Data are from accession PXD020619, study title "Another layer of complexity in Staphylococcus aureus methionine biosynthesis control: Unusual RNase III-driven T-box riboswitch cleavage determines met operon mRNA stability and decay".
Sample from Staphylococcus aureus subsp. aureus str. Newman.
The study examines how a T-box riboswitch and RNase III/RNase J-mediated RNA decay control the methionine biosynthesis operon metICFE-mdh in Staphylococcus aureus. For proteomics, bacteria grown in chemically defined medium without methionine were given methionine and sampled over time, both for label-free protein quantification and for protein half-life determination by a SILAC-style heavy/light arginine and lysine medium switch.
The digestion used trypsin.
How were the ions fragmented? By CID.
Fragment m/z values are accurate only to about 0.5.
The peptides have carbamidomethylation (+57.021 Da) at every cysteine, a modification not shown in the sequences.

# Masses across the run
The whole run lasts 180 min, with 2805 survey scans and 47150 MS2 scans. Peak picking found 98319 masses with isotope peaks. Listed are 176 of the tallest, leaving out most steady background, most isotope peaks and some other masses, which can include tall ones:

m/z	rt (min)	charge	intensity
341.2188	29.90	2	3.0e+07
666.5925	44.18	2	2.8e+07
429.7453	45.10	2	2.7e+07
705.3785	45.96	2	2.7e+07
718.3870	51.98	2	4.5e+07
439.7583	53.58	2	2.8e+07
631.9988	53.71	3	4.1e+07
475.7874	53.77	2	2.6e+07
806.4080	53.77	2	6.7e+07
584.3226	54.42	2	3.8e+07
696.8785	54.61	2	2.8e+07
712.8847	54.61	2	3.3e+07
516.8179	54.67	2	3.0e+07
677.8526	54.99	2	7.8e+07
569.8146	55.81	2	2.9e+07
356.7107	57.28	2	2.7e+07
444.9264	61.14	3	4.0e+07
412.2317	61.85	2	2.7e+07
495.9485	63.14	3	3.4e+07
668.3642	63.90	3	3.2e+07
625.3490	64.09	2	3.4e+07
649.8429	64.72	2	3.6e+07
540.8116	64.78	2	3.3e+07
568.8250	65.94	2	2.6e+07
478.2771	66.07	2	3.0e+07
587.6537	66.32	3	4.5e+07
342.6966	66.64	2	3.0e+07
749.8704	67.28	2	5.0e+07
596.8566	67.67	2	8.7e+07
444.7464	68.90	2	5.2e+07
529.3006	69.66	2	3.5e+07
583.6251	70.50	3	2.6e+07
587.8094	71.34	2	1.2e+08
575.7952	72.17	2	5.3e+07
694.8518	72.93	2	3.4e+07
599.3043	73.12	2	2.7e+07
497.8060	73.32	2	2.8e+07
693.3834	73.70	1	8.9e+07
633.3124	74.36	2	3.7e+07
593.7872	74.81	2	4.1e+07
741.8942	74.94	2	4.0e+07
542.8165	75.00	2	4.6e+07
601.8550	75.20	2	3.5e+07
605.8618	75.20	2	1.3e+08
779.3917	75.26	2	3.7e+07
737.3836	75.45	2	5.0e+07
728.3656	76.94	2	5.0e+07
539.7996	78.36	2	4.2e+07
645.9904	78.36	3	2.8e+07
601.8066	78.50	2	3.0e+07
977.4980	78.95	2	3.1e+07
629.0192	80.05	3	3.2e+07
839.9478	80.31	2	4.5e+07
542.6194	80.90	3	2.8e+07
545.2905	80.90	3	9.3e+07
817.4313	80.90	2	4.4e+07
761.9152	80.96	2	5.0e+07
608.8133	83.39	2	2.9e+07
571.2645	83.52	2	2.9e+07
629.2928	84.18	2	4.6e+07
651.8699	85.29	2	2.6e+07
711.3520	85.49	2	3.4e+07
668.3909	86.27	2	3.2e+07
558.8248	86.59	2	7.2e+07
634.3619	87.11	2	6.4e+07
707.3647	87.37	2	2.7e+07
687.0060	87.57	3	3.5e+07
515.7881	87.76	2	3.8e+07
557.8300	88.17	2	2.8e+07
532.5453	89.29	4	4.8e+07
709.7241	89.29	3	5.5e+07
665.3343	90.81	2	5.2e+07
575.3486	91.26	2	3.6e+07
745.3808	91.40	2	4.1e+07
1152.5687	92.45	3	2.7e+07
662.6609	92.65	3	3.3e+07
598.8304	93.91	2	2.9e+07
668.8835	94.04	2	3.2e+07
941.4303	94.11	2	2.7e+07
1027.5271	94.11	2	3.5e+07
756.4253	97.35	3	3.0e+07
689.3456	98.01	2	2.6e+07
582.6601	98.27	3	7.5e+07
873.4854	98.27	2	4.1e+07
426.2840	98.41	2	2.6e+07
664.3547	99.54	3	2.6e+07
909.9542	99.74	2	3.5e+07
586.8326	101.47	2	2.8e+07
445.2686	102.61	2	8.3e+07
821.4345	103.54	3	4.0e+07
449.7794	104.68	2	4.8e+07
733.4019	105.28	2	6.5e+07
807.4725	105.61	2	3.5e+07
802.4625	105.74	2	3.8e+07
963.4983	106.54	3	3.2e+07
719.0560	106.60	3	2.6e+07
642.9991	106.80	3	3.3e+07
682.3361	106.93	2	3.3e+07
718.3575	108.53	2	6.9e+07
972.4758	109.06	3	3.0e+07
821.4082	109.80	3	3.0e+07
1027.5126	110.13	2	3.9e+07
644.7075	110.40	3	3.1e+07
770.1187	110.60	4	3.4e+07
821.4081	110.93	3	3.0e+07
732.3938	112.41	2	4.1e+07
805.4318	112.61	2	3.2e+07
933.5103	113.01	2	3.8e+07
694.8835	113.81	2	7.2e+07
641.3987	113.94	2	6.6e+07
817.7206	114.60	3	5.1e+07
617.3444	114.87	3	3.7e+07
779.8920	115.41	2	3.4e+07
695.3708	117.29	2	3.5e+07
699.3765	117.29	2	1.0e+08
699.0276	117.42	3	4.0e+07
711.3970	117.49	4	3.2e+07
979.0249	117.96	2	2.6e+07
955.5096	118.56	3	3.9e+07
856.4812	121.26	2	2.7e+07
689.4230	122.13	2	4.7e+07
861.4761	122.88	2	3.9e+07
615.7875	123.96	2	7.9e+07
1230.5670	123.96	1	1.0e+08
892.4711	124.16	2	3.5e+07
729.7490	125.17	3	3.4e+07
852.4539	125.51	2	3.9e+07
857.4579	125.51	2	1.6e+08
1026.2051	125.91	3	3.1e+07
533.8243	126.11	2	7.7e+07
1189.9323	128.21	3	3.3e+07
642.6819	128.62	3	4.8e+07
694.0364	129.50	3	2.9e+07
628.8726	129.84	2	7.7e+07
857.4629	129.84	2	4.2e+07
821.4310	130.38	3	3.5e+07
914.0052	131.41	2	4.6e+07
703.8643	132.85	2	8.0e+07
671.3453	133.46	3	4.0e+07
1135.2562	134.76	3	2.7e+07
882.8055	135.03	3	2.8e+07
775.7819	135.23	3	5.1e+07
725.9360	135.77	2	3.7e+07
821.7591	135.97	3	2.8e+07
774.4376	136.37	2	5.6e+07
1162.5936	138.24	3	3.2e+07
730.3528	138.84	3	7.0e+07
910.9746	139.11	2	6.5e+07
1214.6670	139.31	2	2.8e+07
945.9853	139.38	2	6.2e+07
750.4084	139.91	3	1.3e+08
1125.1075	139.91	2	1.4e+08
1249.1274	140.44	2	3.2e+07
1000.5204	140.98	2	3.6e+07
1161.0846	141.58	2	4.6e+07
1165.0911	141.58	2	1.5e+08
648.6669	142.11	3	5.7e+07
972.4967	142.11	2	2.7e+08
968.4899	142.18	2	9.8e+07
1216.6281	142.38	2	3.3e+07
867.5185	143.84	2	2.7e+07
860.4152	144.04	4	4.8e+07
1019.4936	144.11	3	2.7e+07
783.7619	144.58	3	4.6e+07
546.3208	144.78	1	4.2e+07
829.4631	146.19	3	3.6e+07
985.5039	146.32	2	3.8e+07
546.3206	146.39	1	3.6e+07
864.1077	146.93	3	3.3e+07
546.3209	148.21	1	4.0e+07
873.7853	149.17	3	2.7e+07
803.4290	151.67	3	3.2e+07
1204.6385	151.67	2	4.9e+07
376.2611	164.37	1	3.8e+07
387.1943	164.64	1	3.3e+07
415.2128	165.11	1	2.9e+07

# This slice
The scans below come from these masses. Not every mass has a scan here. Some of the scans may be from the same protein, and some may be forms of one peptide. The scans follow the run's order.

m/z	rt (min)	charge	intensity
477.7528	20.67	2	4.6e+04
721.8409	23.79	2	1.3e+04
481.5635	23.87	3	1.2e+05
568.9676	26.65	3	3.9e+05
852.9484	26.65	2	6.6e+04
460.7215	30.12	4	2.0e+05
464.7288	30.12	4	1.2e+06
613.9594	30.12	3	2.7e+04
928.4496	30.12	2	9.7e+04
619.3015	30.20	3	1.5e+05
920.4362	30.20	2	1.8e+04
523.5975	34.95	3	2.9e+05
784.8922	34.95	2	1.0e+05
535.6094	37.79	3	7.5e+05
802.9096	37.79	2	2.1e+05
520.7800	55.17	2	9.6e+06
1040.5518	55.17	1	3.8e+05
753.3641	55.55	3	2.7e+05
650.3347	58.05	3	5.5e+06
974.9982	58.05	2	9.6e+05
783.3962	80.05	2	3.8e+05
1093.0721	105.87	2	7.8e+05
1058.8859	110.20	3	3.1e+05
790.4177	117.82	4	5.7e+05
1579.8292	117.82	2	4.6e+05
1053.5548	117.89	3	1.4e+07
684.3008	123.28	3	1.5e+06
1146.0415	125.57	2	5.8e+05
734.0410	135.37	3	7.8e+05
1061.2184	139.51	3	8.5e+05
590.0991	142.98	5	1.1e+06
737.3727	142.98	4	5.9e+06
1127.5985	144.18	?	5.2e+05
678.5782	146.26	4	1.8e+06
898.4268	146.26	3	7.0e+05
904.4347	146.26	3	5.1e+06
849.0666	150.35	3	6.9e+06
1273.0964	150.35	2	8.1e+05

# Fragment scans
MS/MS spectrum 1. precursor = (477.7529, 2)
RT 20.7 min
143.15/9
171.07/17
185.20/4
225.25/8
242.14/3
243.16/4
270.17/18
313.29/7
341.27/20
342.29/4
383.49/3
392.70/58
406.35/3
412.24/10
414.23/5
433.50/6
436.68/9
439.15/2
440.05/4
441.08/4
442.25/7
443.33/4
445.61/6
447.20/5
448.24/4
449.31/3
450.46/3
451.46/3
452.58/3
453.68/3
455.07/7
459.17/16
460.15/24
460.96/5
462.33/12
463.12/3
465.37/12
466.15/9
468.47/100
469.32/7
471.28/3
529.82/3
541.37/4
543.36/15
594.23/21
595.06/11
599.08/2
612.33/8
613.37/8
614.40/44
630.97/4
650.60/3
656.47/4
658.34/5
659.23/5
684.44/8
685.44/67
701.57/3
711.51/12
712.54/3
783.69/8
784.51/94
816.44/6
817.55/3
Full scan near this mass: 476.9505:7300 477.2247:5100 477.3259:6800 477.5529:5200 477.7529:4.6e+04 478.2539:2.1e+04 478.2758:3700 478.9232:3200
ID: AVVAAEDSGK[Label:13C(6)15N(2)]
Conf.: 0.99
From: Uncharacterized protein SAV0968 (SAV0968, Q99VC2)
Labelled peaks:
ion	m/z
y4	414.23
y5	543.36
y6	614.40
y7	685.44
y8	784.51
y8(2+)	392.70
b2	171.07
b3	270.17
b4	341.27
b5	412.24
b6	541.37
b7	656.47
a2	143.15
a4	313.29
p-H2O(2+)	468.47

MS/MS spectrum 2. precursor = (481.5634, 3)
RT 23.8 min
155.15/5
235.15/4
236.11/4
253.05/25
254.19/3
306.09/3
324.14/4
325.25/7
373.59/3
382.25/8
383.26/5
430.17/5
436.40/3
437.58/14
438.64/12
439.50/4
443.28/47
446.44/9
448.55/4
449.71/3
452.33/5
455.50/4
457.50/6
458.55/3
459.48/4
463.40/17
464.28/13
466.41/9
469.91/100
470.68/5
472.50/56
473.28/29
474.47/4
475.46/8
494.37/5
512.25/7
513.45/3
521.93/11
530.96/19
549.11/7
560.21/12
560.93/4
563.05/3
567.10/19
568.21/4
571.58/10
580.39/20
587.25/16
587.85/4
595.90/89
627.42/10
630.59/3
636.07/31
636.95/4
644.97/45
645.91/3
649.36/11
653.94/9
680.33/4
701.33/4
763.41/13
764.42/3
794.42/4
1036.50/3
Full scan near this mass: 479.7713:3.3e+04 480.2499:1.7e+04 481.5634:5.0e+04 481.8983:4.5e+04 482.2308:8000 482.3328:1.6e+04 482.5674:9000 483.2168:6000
ID: DHANELNHEVEK[Label:13C(6)15N(2)]
Conf.: 0.99
From: Uncharacterized protein SAV0968 (SAV0968, Q99VC2)
Labelled peaks:
ion	m/z
y1	155.15
y4	512.25
y5	649.36
y5(2+)	325.25
y6	763.41
y6(2+)	382.25
y9(2+)	560.21
y10(2+)	595.90
y11(3+)	443.28
b2	253.05
b3	324.14
b5	567.10
b6	680.33
b7	794.42
b8(2+)	466.41
b9(2+)	530.96
b10(2+)	580.39
b11(2+)	644.97
b2-H2O	235.15
b3-H2O	306.09
b9-H2O(2+)	521.93
b11-H2O(2+)	636.07
b5+i	568.21
y6+i	764.42

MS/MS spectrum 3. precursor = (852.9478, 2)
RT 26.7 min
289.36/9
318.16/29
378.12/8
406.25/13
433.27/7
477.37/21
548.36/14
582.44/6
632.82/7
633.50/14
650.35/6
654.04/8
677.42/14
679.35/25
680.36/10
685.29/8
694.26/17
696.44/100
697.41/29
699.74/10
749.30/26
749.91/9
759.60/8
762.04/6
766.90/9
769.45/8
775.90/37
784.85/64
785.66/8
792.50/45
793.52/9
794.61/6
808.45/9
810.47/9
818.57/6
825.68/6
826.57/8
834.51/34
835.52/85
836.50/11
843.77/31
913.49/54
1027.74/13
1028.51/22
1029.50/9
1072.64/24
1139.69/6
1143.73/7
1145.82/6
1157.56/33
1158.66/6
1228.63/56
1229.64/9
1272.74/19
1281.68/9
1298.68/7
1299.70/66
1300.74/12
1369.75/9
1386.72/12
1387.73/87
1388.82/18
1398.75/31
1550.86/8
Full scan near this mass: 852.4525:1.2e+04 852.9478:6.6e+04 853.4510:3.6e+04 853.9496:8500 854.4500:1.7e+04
ID: K[Label:13C(6)15N(2)]AVVAAEDSGK[Label:13C(6)15N(2)]AEDYK[Label:13C(6)15N(2)]
Conf.: 0.99
From: Uncharacterized protein SAV0968 (SAV0968, Q99VC2)
Labelled peaks:
ion	m/z
y2	318.16
y3	433.27
y5	633.50
y6	769.45
y7	826.57
y8	913.49
y9	1028.51
y10	1157.56
y11	1228.63
y12	1299.70
y12(2+)	650.35
y13	1398.75
y15(2+)	784.85
b4	406.25
b5	477.37
b6	548.36
b7	677.42
b8	792.50
b11	1072.64
b12	1143.73
b13	1272.74
b14	1387.73
y7-H2O	808.45
y10-H2O	1139.69
y12-H2O	1281.68
b3-H2O	289.36
b14-H2O	1369.75
b15(2+) or y15-H2O(2+)	775.90
p-H2O(2+)	843.77
b8+i	793.52
y9+i	1029.50
y10+i	1158.66
y11+i	1229.64
y12+i	1300.74
b14+i	1388.82

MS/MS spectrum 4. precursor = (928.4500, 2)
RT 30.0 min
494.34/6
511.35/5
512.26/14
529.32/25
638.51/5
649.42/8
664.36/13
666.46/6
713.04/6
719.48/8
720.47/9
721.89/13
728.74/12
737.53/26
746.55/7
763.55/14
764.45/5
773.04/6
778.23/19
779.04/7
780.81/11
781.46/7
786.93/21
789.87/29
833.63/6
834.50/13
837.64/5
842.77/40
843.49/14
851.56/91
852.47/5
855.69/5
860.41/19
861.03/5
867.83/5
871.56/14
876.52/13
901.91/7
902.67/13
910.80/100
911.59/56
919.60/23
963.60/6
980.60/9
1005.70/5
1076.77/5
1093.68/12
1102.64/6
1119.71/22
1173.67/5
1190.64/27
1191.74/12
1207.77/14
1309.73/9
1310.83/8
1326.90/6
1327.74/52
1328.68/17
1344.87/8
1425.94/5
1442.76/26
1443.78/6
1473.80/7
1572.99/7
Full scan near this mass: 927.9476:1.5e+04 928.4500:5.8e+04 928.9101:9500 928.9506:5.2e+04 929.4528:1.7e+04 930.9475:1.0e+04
Against scan 2, the neutral mass is about 413.22 Da heavier. The peaks in common include scan 2's y6. Shifted by that mass: that scan's b2 to 666.46 (b5 here), b3 to 737.53 (b6 here), b5 to 980.60 (b8 here), b6 to 1093.68 (b9 here), b7 to 1207.77 (b10 here).
ID: NYK[Label:13C(6)15N(2)]DHANELNHEVEK[Label:13C(6)15N(2)]
Conf.: 0.99
From: Uncharacterized protein SAV0968 (SAV0968, Q99VC2)
Labelled peaks:
ion	m/z
y6	763.55
y7	876.52
y8	1005.70
y9	1119.71
y10	1190.64
y11	1327.74
y12	1442.76
y12(2+)	721.89
y13(2+)	789.87
y14(2+)	871.56
b4	529.32
b5	666.46
b6	737.53
b7	851.56
b8	980.60
b9	1093.68
b10	1207.77
b11	1344.87
b12	1473.80
b13	1572.99
b13(2+)	786.93
y6-NH3	746.55
y9-NH3	1102.64
y10-NH3	1173.67
y11-H2O	1309.73
b4-H2O	511.35
b6-H2O	719.48
b6-NH3	720.47
b7-H2O	833.63
b7-NH3	834.50
b8-NH3	963.60
b9-NH3	1076.77
a5	638.51
y4 or b4-NH3	512.26
y5 or b5-NH3	649.42
p-H2O(2+)	919.60
y6+i	764.45
b7+i	852.47
y10+i	1191.74
y11+i	1328.68
y12+i	1443.78

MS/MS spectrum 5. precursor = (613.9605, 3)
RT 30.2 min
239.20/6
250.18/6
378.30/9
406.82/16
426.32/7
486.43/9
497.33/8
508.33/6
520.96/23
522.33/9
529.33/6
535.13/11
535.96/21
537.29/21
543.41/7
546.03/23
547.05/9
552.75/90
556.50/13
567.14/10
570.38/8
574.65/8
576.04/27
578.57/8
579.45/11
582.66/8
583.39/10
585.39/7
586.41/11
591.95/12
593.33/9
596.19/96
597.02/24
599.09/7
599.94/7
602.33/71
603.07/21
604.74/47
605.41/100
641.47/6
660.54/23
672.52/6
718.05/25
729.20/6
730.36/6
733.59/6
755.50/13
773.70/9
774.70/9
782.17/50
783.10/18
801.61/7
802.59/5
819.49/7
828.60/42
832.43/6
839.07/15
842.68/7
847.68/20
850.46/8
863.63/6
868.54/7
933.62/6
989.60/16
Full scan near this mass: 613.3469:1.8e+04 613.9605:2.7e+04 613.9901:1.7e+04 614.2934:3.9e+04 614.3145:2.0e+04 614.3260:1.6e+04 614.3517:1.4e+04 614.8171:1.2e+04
ID: NYKDHANELNHEVEK
Conf.: 0.99
From: Uncharacterized protein SAV0968 (SAV0968, Q99VC2)
Labelled peaks:
ion	m/z
y5	641.47
y6	755.50
y7	868.54
y9(2+)	556.50
y12(2+)	718.05
y13(2+)	782.17
y14(2+)	863.63
b6	729.20
b9(2+)	543.41
b12(2+)	733.59
b14(2+)	847.68
y7-H2O	850.46
a2	250.18
a3 or y6(2+)	378.30

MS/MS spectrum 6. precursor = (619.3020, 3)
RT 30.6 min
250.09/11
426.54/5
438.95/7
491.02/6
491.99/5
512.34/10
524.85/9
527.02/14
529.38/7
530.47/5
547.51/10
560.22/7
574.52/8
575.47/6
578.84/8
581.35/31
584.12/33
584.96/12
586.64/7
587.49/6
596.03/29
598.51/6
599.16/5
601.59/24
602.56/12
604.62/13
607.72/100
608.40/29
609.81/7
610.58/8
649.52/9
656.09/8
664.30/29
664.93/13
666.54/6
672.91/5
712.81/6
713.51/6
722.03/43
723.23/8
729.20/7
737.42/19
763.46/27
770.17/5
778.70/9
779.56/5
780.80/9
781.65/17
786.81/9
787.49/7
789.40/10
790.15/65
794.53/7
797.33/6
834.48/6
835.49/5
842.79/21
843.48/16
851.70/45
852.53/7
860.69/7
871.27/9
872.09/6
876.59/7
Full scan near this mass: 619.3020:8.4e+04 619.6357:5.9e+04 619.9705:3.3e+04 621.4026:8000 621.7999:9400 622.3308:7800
Same neutral mass as scan 4, in a different charge state. Shared peaks include that scan's b4, b5, b13(2+), y6, y7, y12(2+) and y13(2+).
ID: NYK[Label:13C(6)15N(2)]DHANELNHEVEK[Label:13C(6)15N(2)]
Conf.: 0.99
From: Uncharacterized protein SAV0968 (SAV0968, Q99VC2)
Labelled peaks:
ion	m/z
y4	512.34
y5	649.52
y6	763.46
y7	876.59
y7(2+)	438.95
y12(2+)	722.03
y13(2+)	790.15
y14(3+)	581.35
b4	529.38
b5	666.54
b8(2+)	491.02
b9(2+)	547.51
b10(2+)	604.62
b11(2+)	672.91
b13(2+)	786.81
b14(2+)	851.70
a2	250.09
b6 or b12(2+)	737.42

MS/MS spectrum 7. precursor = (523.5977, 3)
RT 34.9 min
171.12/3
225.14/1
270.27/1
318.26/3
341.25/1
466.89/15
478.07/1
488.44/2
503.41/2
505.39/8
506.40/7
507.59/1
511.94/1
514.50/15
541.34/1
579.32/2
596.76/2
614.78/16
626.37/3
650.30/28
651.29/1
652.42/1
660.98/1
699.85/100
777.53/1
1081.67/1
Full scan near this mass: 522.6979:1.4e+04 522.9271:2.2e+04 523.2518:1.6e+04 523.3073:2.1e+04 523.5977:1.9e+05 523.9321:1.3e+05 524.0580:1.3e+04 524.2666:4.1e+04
Compared with scan 3, this peptide measures about 136.11 Da lighter. Recurring here: scan 3's y2 and y12(2+). Moved by the same mass: scan 3's b5 to 341.25 (b4 here), b7 to 541.34 (b6 here).
ID: AVVAAEDSGK[Label:13C(6)15N(2)]AEDYK[Label:13C(6)15N(2)]
Conf.: 0.90
From: Uncharacterized protein SAV0968 (SAV0968, Q99VC2)
Labelled peaks:
ion	m/z
y2	318.26
y9(2+)	514.50
y10(2+)	579.32
y11(2+)	614.78
y12(2+)	650.30
y13(2+)	699.85
y13(3+)	466.89
b2	171.12
b4	341.25
b6	541.34
b13(2+)	626.37

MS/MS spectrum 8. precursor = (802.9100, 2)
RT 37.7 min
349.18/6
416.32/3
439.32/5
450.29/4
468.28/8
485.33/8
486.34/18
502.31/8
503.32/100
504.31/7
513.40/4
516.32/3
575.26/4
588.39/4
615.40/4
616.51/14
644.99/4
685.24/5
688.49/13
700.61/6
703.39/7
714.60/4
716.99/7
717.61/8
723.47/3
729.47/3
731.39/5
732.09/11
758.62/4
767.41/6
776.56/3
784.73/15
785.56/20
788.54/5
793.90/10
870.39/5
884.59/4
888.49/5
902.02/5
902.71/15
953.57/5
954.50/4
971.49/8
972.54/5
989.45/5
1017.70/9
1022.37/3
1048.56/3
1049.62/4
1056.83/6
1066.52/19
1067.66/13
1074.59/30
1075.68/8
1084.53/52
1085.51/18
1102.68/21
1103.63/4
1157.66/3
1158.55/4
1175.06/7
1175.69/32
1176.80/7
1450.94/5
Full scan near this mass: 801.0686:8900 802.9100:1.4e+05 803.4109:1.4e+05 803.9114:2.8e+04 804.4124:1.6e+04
ID: AASSLTGDNATIPNHK[Label:13C(6)15N(2)]
Conf.: 0.99
From: Uncharacterized protein SAV0968 (SAV0968, Q99VC2)
Labelled peaks:
ion	m/z
y4	503.32
y5	616.51
y6	717.61
y7	788.54
y8	902.71
y9	1017.70
y10	1074.59
y11	1175.69
y12(2+)	644.99
y13(2+)	688.49
y14(2+)	732.09
b7	588.39
b8	703.39
b10	888.49
b11	989.45
b12	1102.68
b15	1450.94
y4-H2O	485.33
y4-NH3	486.34
y6-NH3	700.61
y8-H2O	884.59
y11-H2O	1157.66
b6-H2O	513.40
b10-H2O	870.39
b11-H2O	971.49
b12-H2O	1084.53
p-H2O(2+)	793.90
y4+i	504.31
y10+i	1075.68
b12-H2O+i	1085.51
b12+i	1103.63
y11+i	1176.80

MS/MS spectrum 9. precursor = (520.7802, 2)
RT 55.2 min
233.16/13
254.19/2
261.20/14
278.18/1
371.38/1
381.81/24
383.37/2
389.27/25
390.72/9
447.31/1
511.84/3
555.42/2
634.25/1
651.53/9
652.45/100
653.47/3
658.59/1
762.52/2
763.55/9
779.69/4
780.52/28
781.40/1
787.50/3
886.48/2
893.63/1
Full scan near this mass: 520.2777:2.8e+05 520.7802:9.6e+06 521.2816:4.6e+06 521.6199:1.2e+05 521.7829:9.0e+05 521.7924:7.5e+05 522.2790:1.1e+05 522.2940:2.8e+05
ID: FLQPGDEVK[Label:13C(6)15N(2)]
Conf.: 0.99
From: Uncharacterized protein SAV0968 (SAV0968, Q99VC2)
Labelled peaks:
ion	m/z
y3	383.37
y5	555.42
y6	652.45
y7	780.52
y7(2+)	390.72
b2	261.20
b3	389.27
b7	787.50
b8	886.48
y7-H2O	762.52
y7-NH3	763.55
y7-H2O(2+)	381.81
a2	233.16
p-H2O(2+)	511.84
y6+i	653.47
y7+i	781.40

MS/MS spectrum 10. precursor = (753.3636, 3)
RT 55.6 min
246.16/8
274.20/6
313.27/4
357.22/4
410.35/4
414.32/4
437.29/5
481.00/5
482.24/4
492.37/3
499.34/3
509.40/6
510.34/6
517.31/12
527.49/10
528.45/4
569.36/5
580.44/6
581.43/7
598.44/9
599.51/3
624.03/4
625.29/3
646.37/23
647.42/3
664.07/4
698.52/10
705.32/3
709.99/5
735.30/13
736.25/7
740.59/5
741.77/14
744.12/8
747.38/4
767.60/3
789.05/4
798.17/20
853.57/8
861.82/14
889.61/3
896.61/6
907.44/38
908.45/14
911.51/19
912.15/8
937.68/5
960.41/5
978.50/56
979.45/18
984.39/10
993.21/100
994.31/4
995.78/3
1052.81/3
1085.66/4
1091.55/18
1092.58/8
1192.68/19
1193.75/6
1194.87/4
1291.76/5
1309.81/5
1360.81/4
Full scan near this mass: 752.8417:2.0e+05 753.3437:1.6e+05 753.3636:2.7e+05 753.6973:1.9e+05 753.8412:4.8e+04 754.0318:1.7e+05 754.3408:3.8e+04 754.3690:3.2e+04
ID: CIYVQPHSYTIENQQQNK[Label:13C(6)15N(2)]
Conf.: 0.99
From: Uncharacterized protein (NWMN_2335, A0A0H3KAC0)
Labelled peaks:
ion	m/z
y7	896.61
y11	1360.81
y13(2+)	798.17
y14(2+)	861.82
y15(2+)	911.51
y16(2+)	993.21
b2	274.20
b3	437.29
b10(2+)	625.29
b5-H2O	646.37
a2	246.16
y16-H2O(2+) or y16-NH3(2+)	984.39
b5-H2O+i	647.42

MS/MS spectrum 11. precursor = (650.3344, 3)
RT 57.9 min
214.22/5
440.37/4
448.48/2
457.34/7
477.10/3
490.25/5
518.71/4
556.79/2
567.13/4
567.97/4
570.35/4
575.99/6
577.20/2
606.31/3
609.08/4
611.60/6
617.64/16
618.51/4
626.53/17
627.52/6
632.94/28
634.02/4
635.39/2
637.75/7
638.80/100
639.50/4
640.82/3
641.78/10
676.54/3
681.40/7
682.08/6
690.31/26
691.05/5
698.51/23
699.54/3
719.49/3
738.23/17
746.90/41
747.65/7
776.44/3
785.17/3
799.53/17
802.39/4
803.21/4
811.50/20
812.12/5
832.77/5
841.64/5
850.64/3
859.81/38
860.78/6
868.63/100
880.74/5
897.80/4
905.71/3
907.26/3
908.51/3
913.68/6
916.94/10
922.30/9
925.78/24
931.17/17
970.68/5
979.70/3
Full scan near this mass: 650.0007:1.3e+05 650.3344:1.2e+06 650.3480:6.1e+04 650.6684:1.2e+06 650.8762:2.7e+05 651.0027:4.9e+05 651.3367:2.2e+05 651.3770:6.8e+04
ID: VNNEIR[Label:13C(6)15N(4)]QDGNTGEMILK[Label:13C(6)15N(2)]
Conf.: 0.99
From: Uncharacterized protein SAV0968 (SAV0968, Q99VC2)
Labelled peaks:
ion	m/z
y6	698.51
y7	799.53
y8	913.68
y9	970.68
y12(2+)	690.31
y13(2+)	746.90
y14(2+)	811.50
y15(2+)	868.63
y16(2+)	925.78
b2	214.22
b5	570.35
b8	979.70
b10(2+)	575.99
b11(2+)	626.53
b15(2+)	841.64
y13-H2O(2+)	738.23
y15-H2O(2+)	859.81
b11-H2O(2+) or y16(3+)	617.64
y16-H2O(2+) or y16-NH3(2+)	916.94
y6+i	699.54

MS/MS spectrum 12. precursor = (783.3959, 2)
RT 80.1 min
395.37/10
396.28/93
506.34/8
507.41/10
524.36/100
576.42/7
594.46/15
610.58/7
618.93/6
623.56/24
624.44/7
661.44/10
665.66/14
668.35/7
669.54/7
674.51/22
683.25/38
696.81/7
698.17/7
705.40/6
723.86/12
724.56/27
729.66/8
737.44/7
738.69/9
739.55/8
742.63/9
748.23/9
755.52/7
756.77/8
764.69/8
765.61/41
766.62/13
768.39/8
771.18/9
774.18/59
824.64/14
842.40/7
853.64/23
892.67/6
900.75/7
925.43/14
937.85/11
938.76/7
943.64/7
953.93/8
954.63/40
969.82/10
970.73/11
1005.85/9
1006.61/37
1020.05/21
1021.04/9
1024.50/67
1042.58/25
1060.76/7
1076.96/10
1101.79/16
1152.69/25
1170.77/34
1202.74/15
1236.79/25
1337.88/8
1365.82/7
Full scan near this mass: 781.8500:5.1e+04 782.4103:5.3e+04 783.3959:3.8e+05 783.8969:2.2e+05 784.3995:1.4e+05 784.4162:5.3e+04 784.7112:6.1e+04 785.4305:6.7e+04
ID: SIYTFTETVQPNR[Label:13C(6)15N(4)]
Conf.: 0.99
From: Uncharacterized protein (NWMN_1237, A0A0H3K7W8)
Labelled peaks:
ion	m/z
y3	396.28
y4	524.36
y5	623.56
y6	724.56
y7	853.64
y8	954.63
y9	1101.79
y10	1202.74
y11	1365.82
y11(2+)	683.25
b7	842.40
b8	943.64
b9	1042.58
b10	1170.77
y4-H2O	506.34
y4-NH3	507.41
b5-H2O	594.46
b7-H2O	824.64
b8-H2O	925.43
b9-H2O	1024.50
b10-H2O	1152.69
p-H2O(2+)	774.18
y5+i	624.44

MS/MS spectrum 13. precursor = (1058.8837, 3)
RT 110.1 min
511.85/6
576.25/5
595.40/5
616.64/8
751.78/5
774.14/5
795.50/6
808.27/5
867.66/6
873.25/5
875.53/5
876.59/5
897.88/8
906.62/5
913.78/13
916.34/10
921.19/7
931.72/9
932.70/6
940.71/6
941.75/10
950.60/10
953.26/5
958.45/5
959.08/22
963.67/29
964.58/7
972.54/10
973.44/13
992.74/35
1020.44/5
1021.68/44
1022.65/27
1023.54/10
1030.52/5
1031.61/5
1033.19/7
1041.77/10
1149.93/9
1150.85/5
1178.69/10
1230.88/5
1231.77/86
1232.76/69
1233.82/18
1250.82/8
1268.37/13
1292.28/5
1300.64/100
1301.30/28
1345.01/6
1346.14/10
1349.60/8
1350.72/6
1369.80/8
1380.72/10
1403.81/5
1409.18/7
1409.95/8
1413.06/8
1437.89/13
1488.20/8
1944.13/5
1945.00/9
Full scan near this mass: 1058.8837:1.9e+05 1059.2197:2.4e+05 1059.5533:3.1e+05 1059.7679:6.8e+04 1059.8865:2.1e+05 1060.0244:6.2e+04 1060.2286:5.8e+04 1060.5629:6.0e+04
ID: SLTGGCPM[Oxidation]GPYIVTK[Label:13C(6)15N(2)]DELPLPENVNIVTK[Label:13C(6)15N(2)]
Conf.: 0.90
From: Uncharacterized protein SAV0968 (SAV0968, Q99VC2)
Labelled peaks:
ion	m/z
y7	795.50
y9	1021.68
y11	1231.77
y11(2+)	616.64
y16(2+)	913.78
y20(2+)	1149.93
y23(2+)	1300.64
y27(2+)	1488.20
b6	576.25
b13	1349.60
b17(2+)	916.34
b18	1944.13
b18(2+)	972.54
y8-H2O	906.62
y9+i	1022.65
y11+i	1232.76
b13+i	1350.72

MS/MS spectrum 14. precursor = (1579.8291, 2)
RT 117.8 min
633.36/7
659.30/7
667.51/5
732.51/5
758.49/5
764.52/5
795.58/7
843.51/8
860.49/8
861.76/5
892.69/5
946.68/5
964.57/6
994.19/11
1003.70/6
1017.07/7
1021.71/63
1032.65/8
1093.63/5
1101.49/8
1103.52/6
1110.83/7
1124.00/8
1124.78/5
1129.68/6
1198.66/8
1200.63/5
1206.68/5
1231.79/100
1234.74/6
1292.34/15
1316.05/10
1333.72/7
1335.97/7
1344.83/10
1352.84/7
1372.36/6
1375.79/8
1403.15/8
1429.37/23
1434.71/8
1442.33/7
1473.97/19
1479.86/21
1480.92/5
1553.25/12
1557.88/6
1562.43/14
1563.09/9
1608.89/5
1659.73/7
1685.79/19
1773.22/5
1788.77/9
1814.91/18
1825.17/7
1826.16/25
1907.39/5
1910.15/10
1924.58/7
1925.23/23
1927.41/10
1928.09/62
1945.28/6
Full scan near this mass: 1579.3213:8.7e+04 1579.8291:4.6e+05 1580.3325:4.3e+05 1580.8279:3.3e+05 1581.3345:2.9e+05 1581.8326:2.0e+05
Compared with scan 13, the neutral mass is about 15.99 Da lighter. The peaks in common include that scan's y7, y9 and y11. Shifted by that mass, divided by the ion's charge: that scan's b13 to 1333.72, b18 to 1928.09, b18(2+) to 964.57, y23(2+) to 1292.34, y27(2+) to 1479.86.
ID: SLTGGCPMGPYIVTK[Label:13C(6)15N(2)]DELPLPENVNIVTK[Label:13C(6)15N(2)]
Conf.: 0.99
From: Uncharacterized protein SAV0968 (SAV0968, Q99VC2)
Labelled peaks:
ion	m/z
y7	795.58
y9	1021.71
y11	1231.79
y12	1344.83
y13	1473.97
y16	1826.16
y17	1925.23
y23(2+)	1292.34
y24(2+)	1372.36
y26(2+)	1429.37
y27(2+)	1479.86
b12	1234.74
b13	1333.72
b14	1434.71
b16	1685.79
b17	1814.91
b18	1928.09
b18(2+)	964.57
y9-H2O	1003.70
b11-H2O	1103.52
b18-H2O	1910.15
a11	1093.63
a12	1206.68
b9-H2O or b16(2+)	843.51

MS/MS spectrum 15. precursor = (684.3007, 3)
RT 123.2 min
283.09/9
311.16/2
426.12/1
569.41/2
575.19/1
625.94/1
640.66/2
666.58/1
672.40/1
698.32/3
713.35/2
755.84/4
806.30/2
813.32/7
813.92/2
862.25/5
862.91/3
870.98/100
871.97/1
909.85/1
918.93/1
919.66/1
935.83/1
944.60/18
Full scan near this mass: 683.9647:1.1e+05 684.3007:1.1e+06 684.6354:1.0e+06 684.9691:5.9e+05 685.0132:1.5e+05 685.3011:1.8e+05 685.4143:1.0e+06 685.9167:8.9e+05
ID: RDGGCRADHQGAGGDDPPGR
Conf.: 0.80
From: Uncharacterized protein (QU38_01700, A0AA40MKS5), if the peptide is right
Labelled peaks:
ion	m/z
b14(2+)	698.32
b15(2+)	755.84
b16(2+)	813.32

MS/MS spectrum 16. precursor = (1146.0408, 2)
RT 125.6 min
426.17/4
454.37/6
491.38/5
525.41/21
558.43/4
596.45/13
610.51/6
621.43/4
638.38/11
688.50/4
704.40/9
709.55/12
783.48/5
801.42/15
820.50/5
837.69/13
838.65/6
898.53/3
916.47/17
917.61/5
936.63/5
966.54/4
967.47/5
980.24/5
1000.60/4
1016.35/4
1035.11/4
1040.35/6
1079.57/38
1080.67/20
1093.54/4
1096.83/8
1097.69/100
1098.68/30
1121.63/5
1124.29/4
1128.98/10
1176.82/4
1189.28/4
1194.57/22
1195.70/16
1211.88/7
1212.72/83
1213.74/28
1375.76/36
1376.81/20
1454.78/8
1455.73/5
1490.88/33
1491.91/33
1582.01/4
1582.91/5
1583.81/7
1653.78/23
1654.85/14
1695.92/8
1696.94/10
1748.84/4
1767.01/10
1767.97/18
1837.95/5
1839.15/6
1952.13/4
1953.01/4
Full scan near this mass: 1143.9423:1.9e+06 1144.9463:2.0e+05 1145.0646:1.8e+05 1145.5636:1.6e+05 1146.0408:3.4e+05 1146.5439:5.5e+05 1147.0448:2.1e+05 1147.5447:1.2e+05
ID: VIYDFYDYDPYQLAANNAK[Label:13C(6)15N(2)]
Conf.: 0.99
From: Uncharacterized protein (NWMN_1237, A0A0H3K7W8)
Labelled peaks:
ion	m/z
y4	454.37
y5	525.41
y6	596.45
y7	709.55
y8	837.69
y9	1000.60
y10	1097.69
y11	1212.72
y12	1375.76
y12(2+)	688.50
y13	1490.88
y14	1653.78
y18(2+)	1096.83
b4	491.38
b5	638.38
b6	801.42
b7	916.47
b8	1079.57
b9	1194.57
b11	1454.78
b12	1582.91
b13	1695.92
b14	1767.01
b15	1837.95
b16	1952.13
y8-NH3	820.50
b5-NH3	621.43
b6-H2O	783.48
b7-H2O	898.53
b14-H2O	1748.84
a5	610.51
y8+i	838.65
b7+i	917.61
y10+i	1098.68
y11+i	1213.74
y12+i	1376.81
b11+i	1455.73
y13+i	1491.91
y14+i	1654.85
b16+i	1953.01

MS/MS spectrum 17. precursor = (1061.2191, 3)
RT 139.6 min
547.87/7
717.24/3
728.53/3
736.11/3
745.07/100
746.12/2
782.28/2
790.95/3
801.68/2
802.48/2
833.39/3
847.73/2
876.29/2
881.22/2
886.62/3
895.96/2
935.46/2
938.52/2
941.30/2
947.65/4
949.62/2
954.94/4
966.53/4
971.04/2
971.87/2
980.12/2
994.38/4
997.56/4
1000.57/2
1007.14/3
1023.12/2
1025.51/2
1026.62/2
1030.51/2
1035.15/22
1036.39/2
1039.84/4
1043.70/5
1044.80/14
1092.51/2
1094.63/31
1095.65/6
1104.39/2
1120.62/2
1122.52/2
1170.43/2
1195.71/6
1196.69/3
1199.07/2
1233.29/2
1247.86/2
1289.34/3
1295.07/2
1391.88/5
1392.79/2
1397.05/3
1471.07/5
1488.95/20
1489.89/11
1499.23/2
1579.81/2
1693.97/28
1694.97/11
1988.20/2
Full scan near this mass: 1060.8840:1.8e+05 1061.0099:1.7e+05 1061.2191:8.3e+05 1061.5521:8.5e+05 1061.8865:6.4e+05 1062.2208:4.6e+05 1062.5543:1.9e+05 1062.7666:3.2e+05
ID: AEDYK[Label:13C(6)15N(2)]ISFNDIEFLPPVTPPNNVIAFGR[Label:13C(6)15N(4)]
Conf.: 0.90
From: Uncharacterized protein SAV0968 (SAV0968, Q99VC2)
Labelled peaks:
ion	m/z
y9	997.56
y10	1094.63
y10(2+)	547.87
y11	1195.71
y13	1391.88
y14	1488.95
y14(2+)	745.07
y15(2+)	801.68
b6	728.53
b13(2+)	790.95
b14	1693.97
b14(2+)	847.73
b26(2+)	1471.07
b27(2+)	1499.23
y14-H2O(2+)	736.11
b18(2+) or y19-H2O(2+)	1044.80
y10+i	1095.65
y11+i	1196.69
y13+i	1392.79
y14+i	1489.89
b14+i	1694.97

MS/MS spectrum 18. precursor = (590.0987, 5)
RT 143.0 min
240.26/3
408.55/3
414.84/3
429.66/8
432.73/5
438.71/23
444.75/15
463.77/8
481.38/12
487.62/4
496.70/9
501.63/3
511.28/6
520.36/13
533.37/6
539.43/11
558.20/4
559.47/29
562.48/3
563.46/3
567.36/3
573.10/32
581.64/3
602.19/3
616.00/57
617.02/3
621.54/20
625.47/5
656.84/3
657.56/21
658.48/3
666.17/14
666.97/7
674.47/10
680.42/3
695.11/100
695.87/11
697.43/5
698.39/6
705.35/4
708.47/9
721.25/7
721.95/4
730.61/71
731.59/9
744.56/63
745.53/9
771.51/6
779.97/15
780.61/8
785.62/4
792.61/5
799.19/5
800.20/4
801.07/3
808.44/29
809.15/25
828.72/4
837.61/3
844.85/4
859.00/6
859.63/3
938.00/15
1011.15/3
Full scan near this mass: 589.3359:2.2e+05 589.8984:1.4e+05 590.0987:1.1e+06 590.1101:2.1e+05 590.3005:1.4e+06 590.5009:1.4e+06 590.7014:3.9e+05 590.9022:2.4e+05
ID: VK[Label:13C(6)15N(2)]R[Label:13C(6)15N(4)]EDAVWDLTQVFADFAEGDFHPK[Label:13C(6)15N(2)]
Conf.: 0.99
From: Uncharacterized protein SAV0968 (SAV0968, Q99VC2)
Labelled peaks:
ion	m/z
y6	708.47
y11(2+)	621.54
y12(2+)	695.11
y13(2+)	744.56
y13(3+)	496.70
y14(2+)	808.44
y14(3+)	539.43
y15(2+)	859.00
y15(3+)	573.10
b9(2+)	559.47
b10(2+)	616.00
b12(2+)	730.61
b13(2+)	779.97
b13(3+)	520.36

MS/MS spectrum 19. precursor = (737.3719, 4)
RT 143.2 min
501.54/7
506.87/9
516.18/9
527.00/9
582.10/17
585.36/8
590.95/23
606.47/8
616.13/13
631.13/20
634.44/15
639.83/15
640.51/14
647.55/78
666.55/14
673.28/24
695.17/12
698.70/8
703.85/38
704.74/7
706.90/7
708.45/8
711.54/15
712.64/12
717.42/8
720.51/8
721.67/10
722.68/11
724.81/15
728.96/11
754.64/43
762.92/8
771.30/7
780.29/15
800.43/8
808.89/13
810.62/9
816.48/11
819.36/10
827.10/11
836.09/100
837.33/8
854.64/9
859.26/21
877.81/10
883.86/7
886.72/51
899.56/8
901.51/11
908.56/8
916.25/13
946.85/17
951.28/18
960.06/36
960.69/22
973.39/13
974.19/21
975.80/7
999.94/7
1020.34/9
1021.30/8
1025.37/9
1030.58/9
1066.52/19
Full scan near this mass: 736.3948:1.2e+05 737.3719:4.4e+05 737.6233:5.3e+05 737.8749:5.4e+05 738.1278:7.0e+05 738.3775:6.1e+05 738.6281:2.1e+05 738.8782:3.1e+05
ID: VK[Label:13C(6)15N(2)]R[Label:13C(6)15N(4)]EDAVWDLTQVFADFAEGDFHPK[Label:13C(6)15N(2)]
Conf.: 0.99
From: Uncharacterized protein SAV0968 (SAV0968, Q99VC2)
Labelled peaks:
ion	m/z
y6	708.45
y8	908.56
b6	717.42
b7	816.48
b10(2+)	616.13
b11(2+)	666.55
b17(2+)	1020.34
y7-H2O	819.36

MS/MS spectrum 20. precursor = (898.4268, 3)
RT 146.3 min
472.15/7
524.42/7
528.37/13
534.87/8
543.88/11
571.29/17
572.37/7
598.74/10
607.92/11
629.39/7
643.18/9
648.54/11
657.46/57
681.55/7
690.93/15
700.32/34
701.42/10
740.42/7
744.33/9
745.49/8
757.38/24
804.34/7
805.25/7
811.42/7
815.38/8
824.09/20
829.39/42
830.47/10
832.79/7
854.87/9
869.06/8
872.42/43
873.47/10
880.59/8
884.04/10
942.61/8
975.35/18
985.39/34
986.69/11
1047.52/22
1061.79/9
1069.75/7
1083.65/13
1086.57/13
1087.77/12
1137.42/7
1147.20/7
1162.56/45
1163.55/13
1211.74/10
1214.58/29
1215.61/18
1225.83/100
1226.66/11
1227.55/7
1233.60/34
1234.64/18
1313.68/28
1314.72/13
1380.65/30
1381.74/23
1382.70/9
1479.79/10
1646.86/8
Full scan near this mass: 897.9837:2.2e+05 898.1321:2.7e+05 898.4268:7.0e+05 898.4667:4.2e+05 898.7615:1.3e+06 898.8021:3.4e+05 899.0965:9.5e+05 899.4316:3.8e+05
ID: REDAVWDLTQVFADFAEGDFHPK
Conf.: 0.99
From: Uncharacterized protein SAV0968 (SAV0968, Q99VC2)
Labelled peaks:
ion	m/z
y4	528.37
y6	700.32
y7	829.39
y9	1047.52
y9(2+)	524.42
y10	1162.56
y11	1233.60
y12	1380.65
y12(2+)	690.93
y13	1479.79
y14(2+)	804.34
y15(2+)	854.87
y20(2+)	1147.20
b4	472.15
b5	571.29
b6	757.38
b7	872.42
b8	985.39
b9	1086.57
b9(2+)	543.88
b10	1214.58
b10(2+)	607.92
b11	1313.68
b11(2+)	657.46
b14	1646.86
b14(2+)	824.09
b19(2+)	1083.65
b21(2+)	1225.83
y7-H2O	811.42
b11-H2O(2+)	648.54
b14-NH3(2+) or b14-H2O(2+)	815.38
b5+i	572.37
y6+i	701.42
y7+i	830.47
b7+i	873.47
y10+i	1163.55
b10+i	1215.61
y11+i	1234.64
b11+i	1314.72
y12+i	1381.74

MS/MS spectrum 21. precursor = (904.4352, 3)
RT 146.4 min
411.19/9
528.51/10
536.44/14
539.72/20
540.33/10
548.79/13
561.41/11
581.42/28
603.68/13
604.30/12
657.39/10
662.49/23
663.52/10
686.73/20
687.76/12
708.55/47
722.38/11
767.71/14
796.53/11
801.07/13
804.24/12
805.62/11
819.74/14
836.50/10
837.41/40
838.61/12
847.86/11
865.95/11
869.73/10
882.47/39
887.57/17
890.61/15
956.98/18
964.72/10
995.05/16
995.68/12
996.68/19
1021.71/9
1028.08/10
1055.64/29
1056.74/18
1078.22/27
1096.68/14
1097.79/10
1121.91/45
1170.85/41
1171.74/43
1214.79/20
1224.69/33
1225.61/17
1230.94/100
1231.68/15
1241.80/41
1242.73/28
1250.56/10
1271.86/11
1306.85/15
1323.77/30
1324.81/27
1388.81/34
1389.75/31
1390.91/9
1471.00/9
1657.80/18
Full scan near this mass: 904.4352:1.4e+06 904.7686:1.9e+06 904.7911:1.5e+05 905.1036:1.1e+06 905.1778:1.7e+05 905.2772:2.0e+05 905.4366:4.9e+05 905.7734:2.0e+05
Compared with scan 19, the neutral mass is about 235.17 Da lighter. The peaks in common include that scan's y6. Moved by the same mass, divided by the ion's charge: that scan's b7 to 581.42 (b5 here), b11(2+) to 548.79 (b9(2+) here).
ID: R[Label:13C(6)15N(4)]EDAVWDLTQVFADFAEGDFHPK[Label:13C(6)15N(2)]
Conf.: 0.99
From: Uncharacterized protein SAV0968 (SAV0968, Q99VC2)
Labelled peaks:
ion	m/z
y4	536.44
y6	708.55
y7	837.41
y9	1055.64
y9(2+)	528.51
y10	1170.85
y11	1241.80
y12	1388.81
b3	411.19
b5	581.42
b7	882.47
b8	995.68
b9	1096.68
b9(2+)	548.79
b10	1224.69
b11	1323.77
b11(2+)	662.49
b12	1471.00
b21(2+)	1230.94
y8-H2O	890.61
y7+i	838.61
y9+i	1056.74
b9+i	1097.79
b10+i	1225.61
y11+i	1242.73
b11+i	1324.81
y12+i	1389.75

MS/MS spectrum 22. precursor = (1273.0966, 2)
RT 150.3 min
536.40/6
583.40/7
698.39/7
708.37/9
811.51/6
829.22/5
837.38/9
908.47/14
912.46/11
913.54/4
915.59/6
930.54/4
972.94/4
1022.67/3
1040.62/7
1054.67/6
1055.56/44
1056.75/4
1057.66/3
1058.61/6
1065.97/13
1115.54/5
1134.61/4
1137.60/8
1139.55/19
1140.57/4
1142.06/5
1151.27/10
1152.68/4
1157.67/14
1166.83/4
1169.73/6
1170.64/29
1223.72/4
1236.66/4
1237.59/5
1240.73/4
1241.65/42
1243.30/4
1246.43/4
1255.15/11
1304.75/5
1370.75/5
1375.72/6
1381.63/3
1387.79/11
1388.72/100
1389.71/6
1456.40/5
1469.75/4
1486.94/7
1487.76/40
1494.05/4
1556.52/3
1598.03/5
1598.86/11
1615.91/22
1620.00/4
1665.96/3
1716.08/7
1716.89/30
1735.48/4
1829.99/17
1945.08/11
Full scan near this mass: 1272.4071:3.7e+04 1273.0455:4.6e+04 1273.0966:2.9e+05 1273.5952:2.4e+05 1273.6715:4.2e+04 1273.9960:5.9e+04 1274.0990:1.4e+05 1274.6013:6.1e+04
Relative to scan 21, the neutral mass is about 166.11 Da lighter. Recurring here: scan 21's y4, y6, y7, y9, y10, y11 and y12. Moved by the same mass: that scan's b9 to 930.54 (b8 here), b10 to 1058.61 (b9 here), b11 to 1157.67 (b10 here), b12 to 1304.75 (b11 here).
ID: EDAVWDLTQVFADFAEGDFHPK[Label:13C(6)15N(2)]
Conf.: 0.99
From: Uncharacterized protein SAV0968 (SAV0968, Q99VC2)
Labelled peaks:
ion	m/z
y4	536.40
y6	708.37
y7	837.38
y8	908.47
y9	1055.56
y10	1170.64
y11	1241.65
y12	1388.72
y13	1487.76
y14	1615.91
y15	1716.89
y16	1829.99
y16(2+)	915.59
y17	1945.08
y17(2+)	972.94
y18(2+)	1065.97
y19(2+)	1115.54
y20(2+)	1151.27
b8	930.54
b9	1058.61
b10	1157.67
b11	1304.75
b12	1375.72
y10-H2O	1152.68
y11-H2O	1223.72
y12-H2O	1370.75
y13-H2O	1469.75
y14-NH3	1598.86
b5-H2O	583.40
b6-H2O	698.39
b7-H2O	811.51
b8-H2O	912.46
b9-H2O	1040.62
b10-H2O	1139.55
b8-H2O+i	913.54
y9+i	1056.75
y12+i	1389.71

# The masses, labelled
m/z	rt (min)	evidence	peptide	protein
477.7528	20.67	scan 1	AVVAAEDSGK[Label:13C(6)15N(2)]	SAV0968
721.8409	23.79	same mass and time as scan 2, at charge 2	DHANELNHEVEK[Label:13C(6)15N(2)]	SAV0968
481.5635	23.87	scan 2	DHANELNHEVEK[Label:13C(6)15N(2)]	SAV0968
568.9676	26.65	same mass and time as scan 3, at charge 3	K[Label:13C(6)15N(2)]AVVAAEDSGK[Label:13C(6)15N(2)]AEDYK[Label:13C(6)15N(2)]	SAV0968
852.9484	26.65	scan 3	K[Label:13C(6)15N(2)]AVVAAEDSGK[Label:13C(6)15N(2)]AEDYK[Label:13C(6)15N(2)]	SAV0968
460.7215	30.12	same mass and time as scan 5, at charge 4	NYKDHANELNHEVEK	SAV0968
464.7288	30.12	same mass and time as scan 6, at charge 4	NYK[Label:13C(6)15N(2)]DHANELNHEVEK[Label:13C(6)15N(2)]	SAV0968
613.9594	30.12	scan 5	NYKDHANELNHEVEK	SAV0968
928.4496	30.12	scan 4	NYK[Label:13C(6)15N(2)]DHANELNHEVEK[Label:13C(6)15N(2)]	SAV0968
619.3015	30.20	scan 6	NYK[Label:13C(6)15N(2)]DHANELNHEVEK[Label:13C(6)15N(2)]	SAV0968
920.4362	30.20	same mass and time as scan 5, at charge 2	NYKDHANELNHEVEK	SAV0968
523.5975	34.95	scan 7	AVVAAEDSGK[Label:13C(6)15N(2)]AEDYK[Label:13C(6)15N(2)]	SAV0968
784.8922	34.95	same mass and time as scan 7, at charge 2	AVVAAEDSGK[Label:13C(6)15N(2)]AEDYK[Label:13C(6)15N(2)]	SAV0968
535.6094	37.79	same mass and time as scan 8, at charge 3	AASSLTGDNATIPNHK[Label:13C(6)15N(2)]	SAV0968
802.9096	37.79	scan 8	AASSLTGDNATIPNHK[Label:13C(6)15N(2)]	SAV0968
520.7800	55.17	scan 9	FLQPGDEVK[Label:13C(6)15N(2)]	SAV0968
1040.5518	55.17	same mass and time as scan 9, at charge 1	FLQPGDEVK[Label:13C(6)15N(2)]	SAV0968
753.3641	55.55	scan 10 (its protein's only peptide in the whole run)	CIYVQPHSYTIENQQQNK[Label:13C(6)15N(2)]	Uncharacterized protein (A0A0H3KAC0) (rests on one peptide)
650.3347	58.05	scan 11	VNNEIR[Label:13C(6)15N(4)]QDGNTGEMILK[Label:13C(6)15N(2)]	SAV0968
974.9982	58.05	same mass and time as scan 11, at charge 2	VNNEIR[Label:13C(6)15N(4)]QDGNTGEMILK[Label:13C(6)15N(2)]	SAV0968
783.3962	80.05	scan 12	SIYTFTETVQPNR[Label:13C(6)15N(4)]	Uncharacterized protein (A0A0H3K7W8)
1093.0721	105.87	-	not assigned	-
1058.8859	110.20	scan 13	SLTGGCPM[Oxidation]GPYIVTK[Label:13C(6)15N(2)]DELPLPENVNIVTK[Label:13C(6)15N(2)]	SAV0968
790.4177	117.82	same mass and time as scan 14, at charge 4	SLTGGCPMGPYIVTK[Label:13C(6)15N(2)]DELPLPENVNIVTK[Label:13C(6)15N(2)]	SAV0968
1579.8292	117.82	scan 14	SLTGGCPMGPYIVTK[Label:13C(6)15N(2)]DELPLPENVNIVTK[Label:13C(6)15N(2)]	SAV0968
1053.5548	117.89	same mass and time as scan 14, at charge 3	SLTGGCPMGPYIVTK[Label:13C(6)15N(2)]DELPLPENVNIVTK[Label:13C(6)15N(2)]	SAV0968
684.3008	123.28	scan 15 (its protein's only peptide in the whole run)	RDGGCRADHQGAGGDDPPGR (uncertain)	Uncharacterized protein (A0AA40MKS5), if the peptide is right (rests on one peptide)
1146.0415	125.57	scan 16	VIYDFYDYDPYQLAANNAK[Label:13C(6)15N(2)]	Uncharacterized protein (A0A0H3K7W8)
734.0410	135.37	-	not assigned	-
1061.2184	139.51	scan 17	AEDYK[Label:13C(6)15N(2)]ISFNDIEFLPPVTPPNNVIAFGR[Label:13C(6)15N(4)]	SAV0968
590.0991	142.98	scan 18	VK[Label:13C(6)15N(2)]R[Label:13C(6)15N(4)]EDAVWDLTQVFADFAEGDFHPK[Label:13C(6)15N(2)]	SAV0968
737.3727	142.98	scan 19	VK[Label:13C(6)15N(2)]R[Label:13C(6)15N(4)]EDAVWDLTQVFADFAEGDFHPK[Label:13C(6)15N(2)]	SAV0968
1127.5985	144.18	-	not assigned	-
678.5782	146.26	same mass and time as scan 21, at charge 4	R[Label:13C(6)15N(4)]EDAVWDLTQVFADFAEGDFHPK[Label:13C(6)15N(2)]	SAV0968
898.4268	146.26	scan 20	REDAVWDLTQVFADFAEGDFHPK	SAV0968
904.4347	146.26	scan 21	R[Label:13C(6)15N(4)]EDAVWDLTQVFADFAEGDFHPK[Label:13C(6)15N(2)]	SAV0968
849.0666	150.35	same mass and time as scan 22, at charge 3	EDAVWDLTQVFADFAEGDFHPK[Label:13C(6)15N(2)]	SAV0968
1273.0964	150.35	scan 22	EDAVWDLTQVFADFAEGDFHPK[Label:13C(6)15N(2)]	SAV0968

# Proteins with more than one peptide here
- Scans 1, 2, 3, 4, 5, 6, 7, 8, 9, 11, 13, 14, 17, 18, 19, 20, 21 and 22: 13 peptides of Uncharacterized protein SAV0968 (SAV0968, Q99VC2). These scans cover residues 18-42, 62-115, 122-137, 195-240 and 277-285 of its 300 residues.
- Scans 12 and 16: 2 peptides of Uncharacterized protein (NWMN_1237, A0A0H3K7W8). These scans cover residues 176-207 of its 284 residues.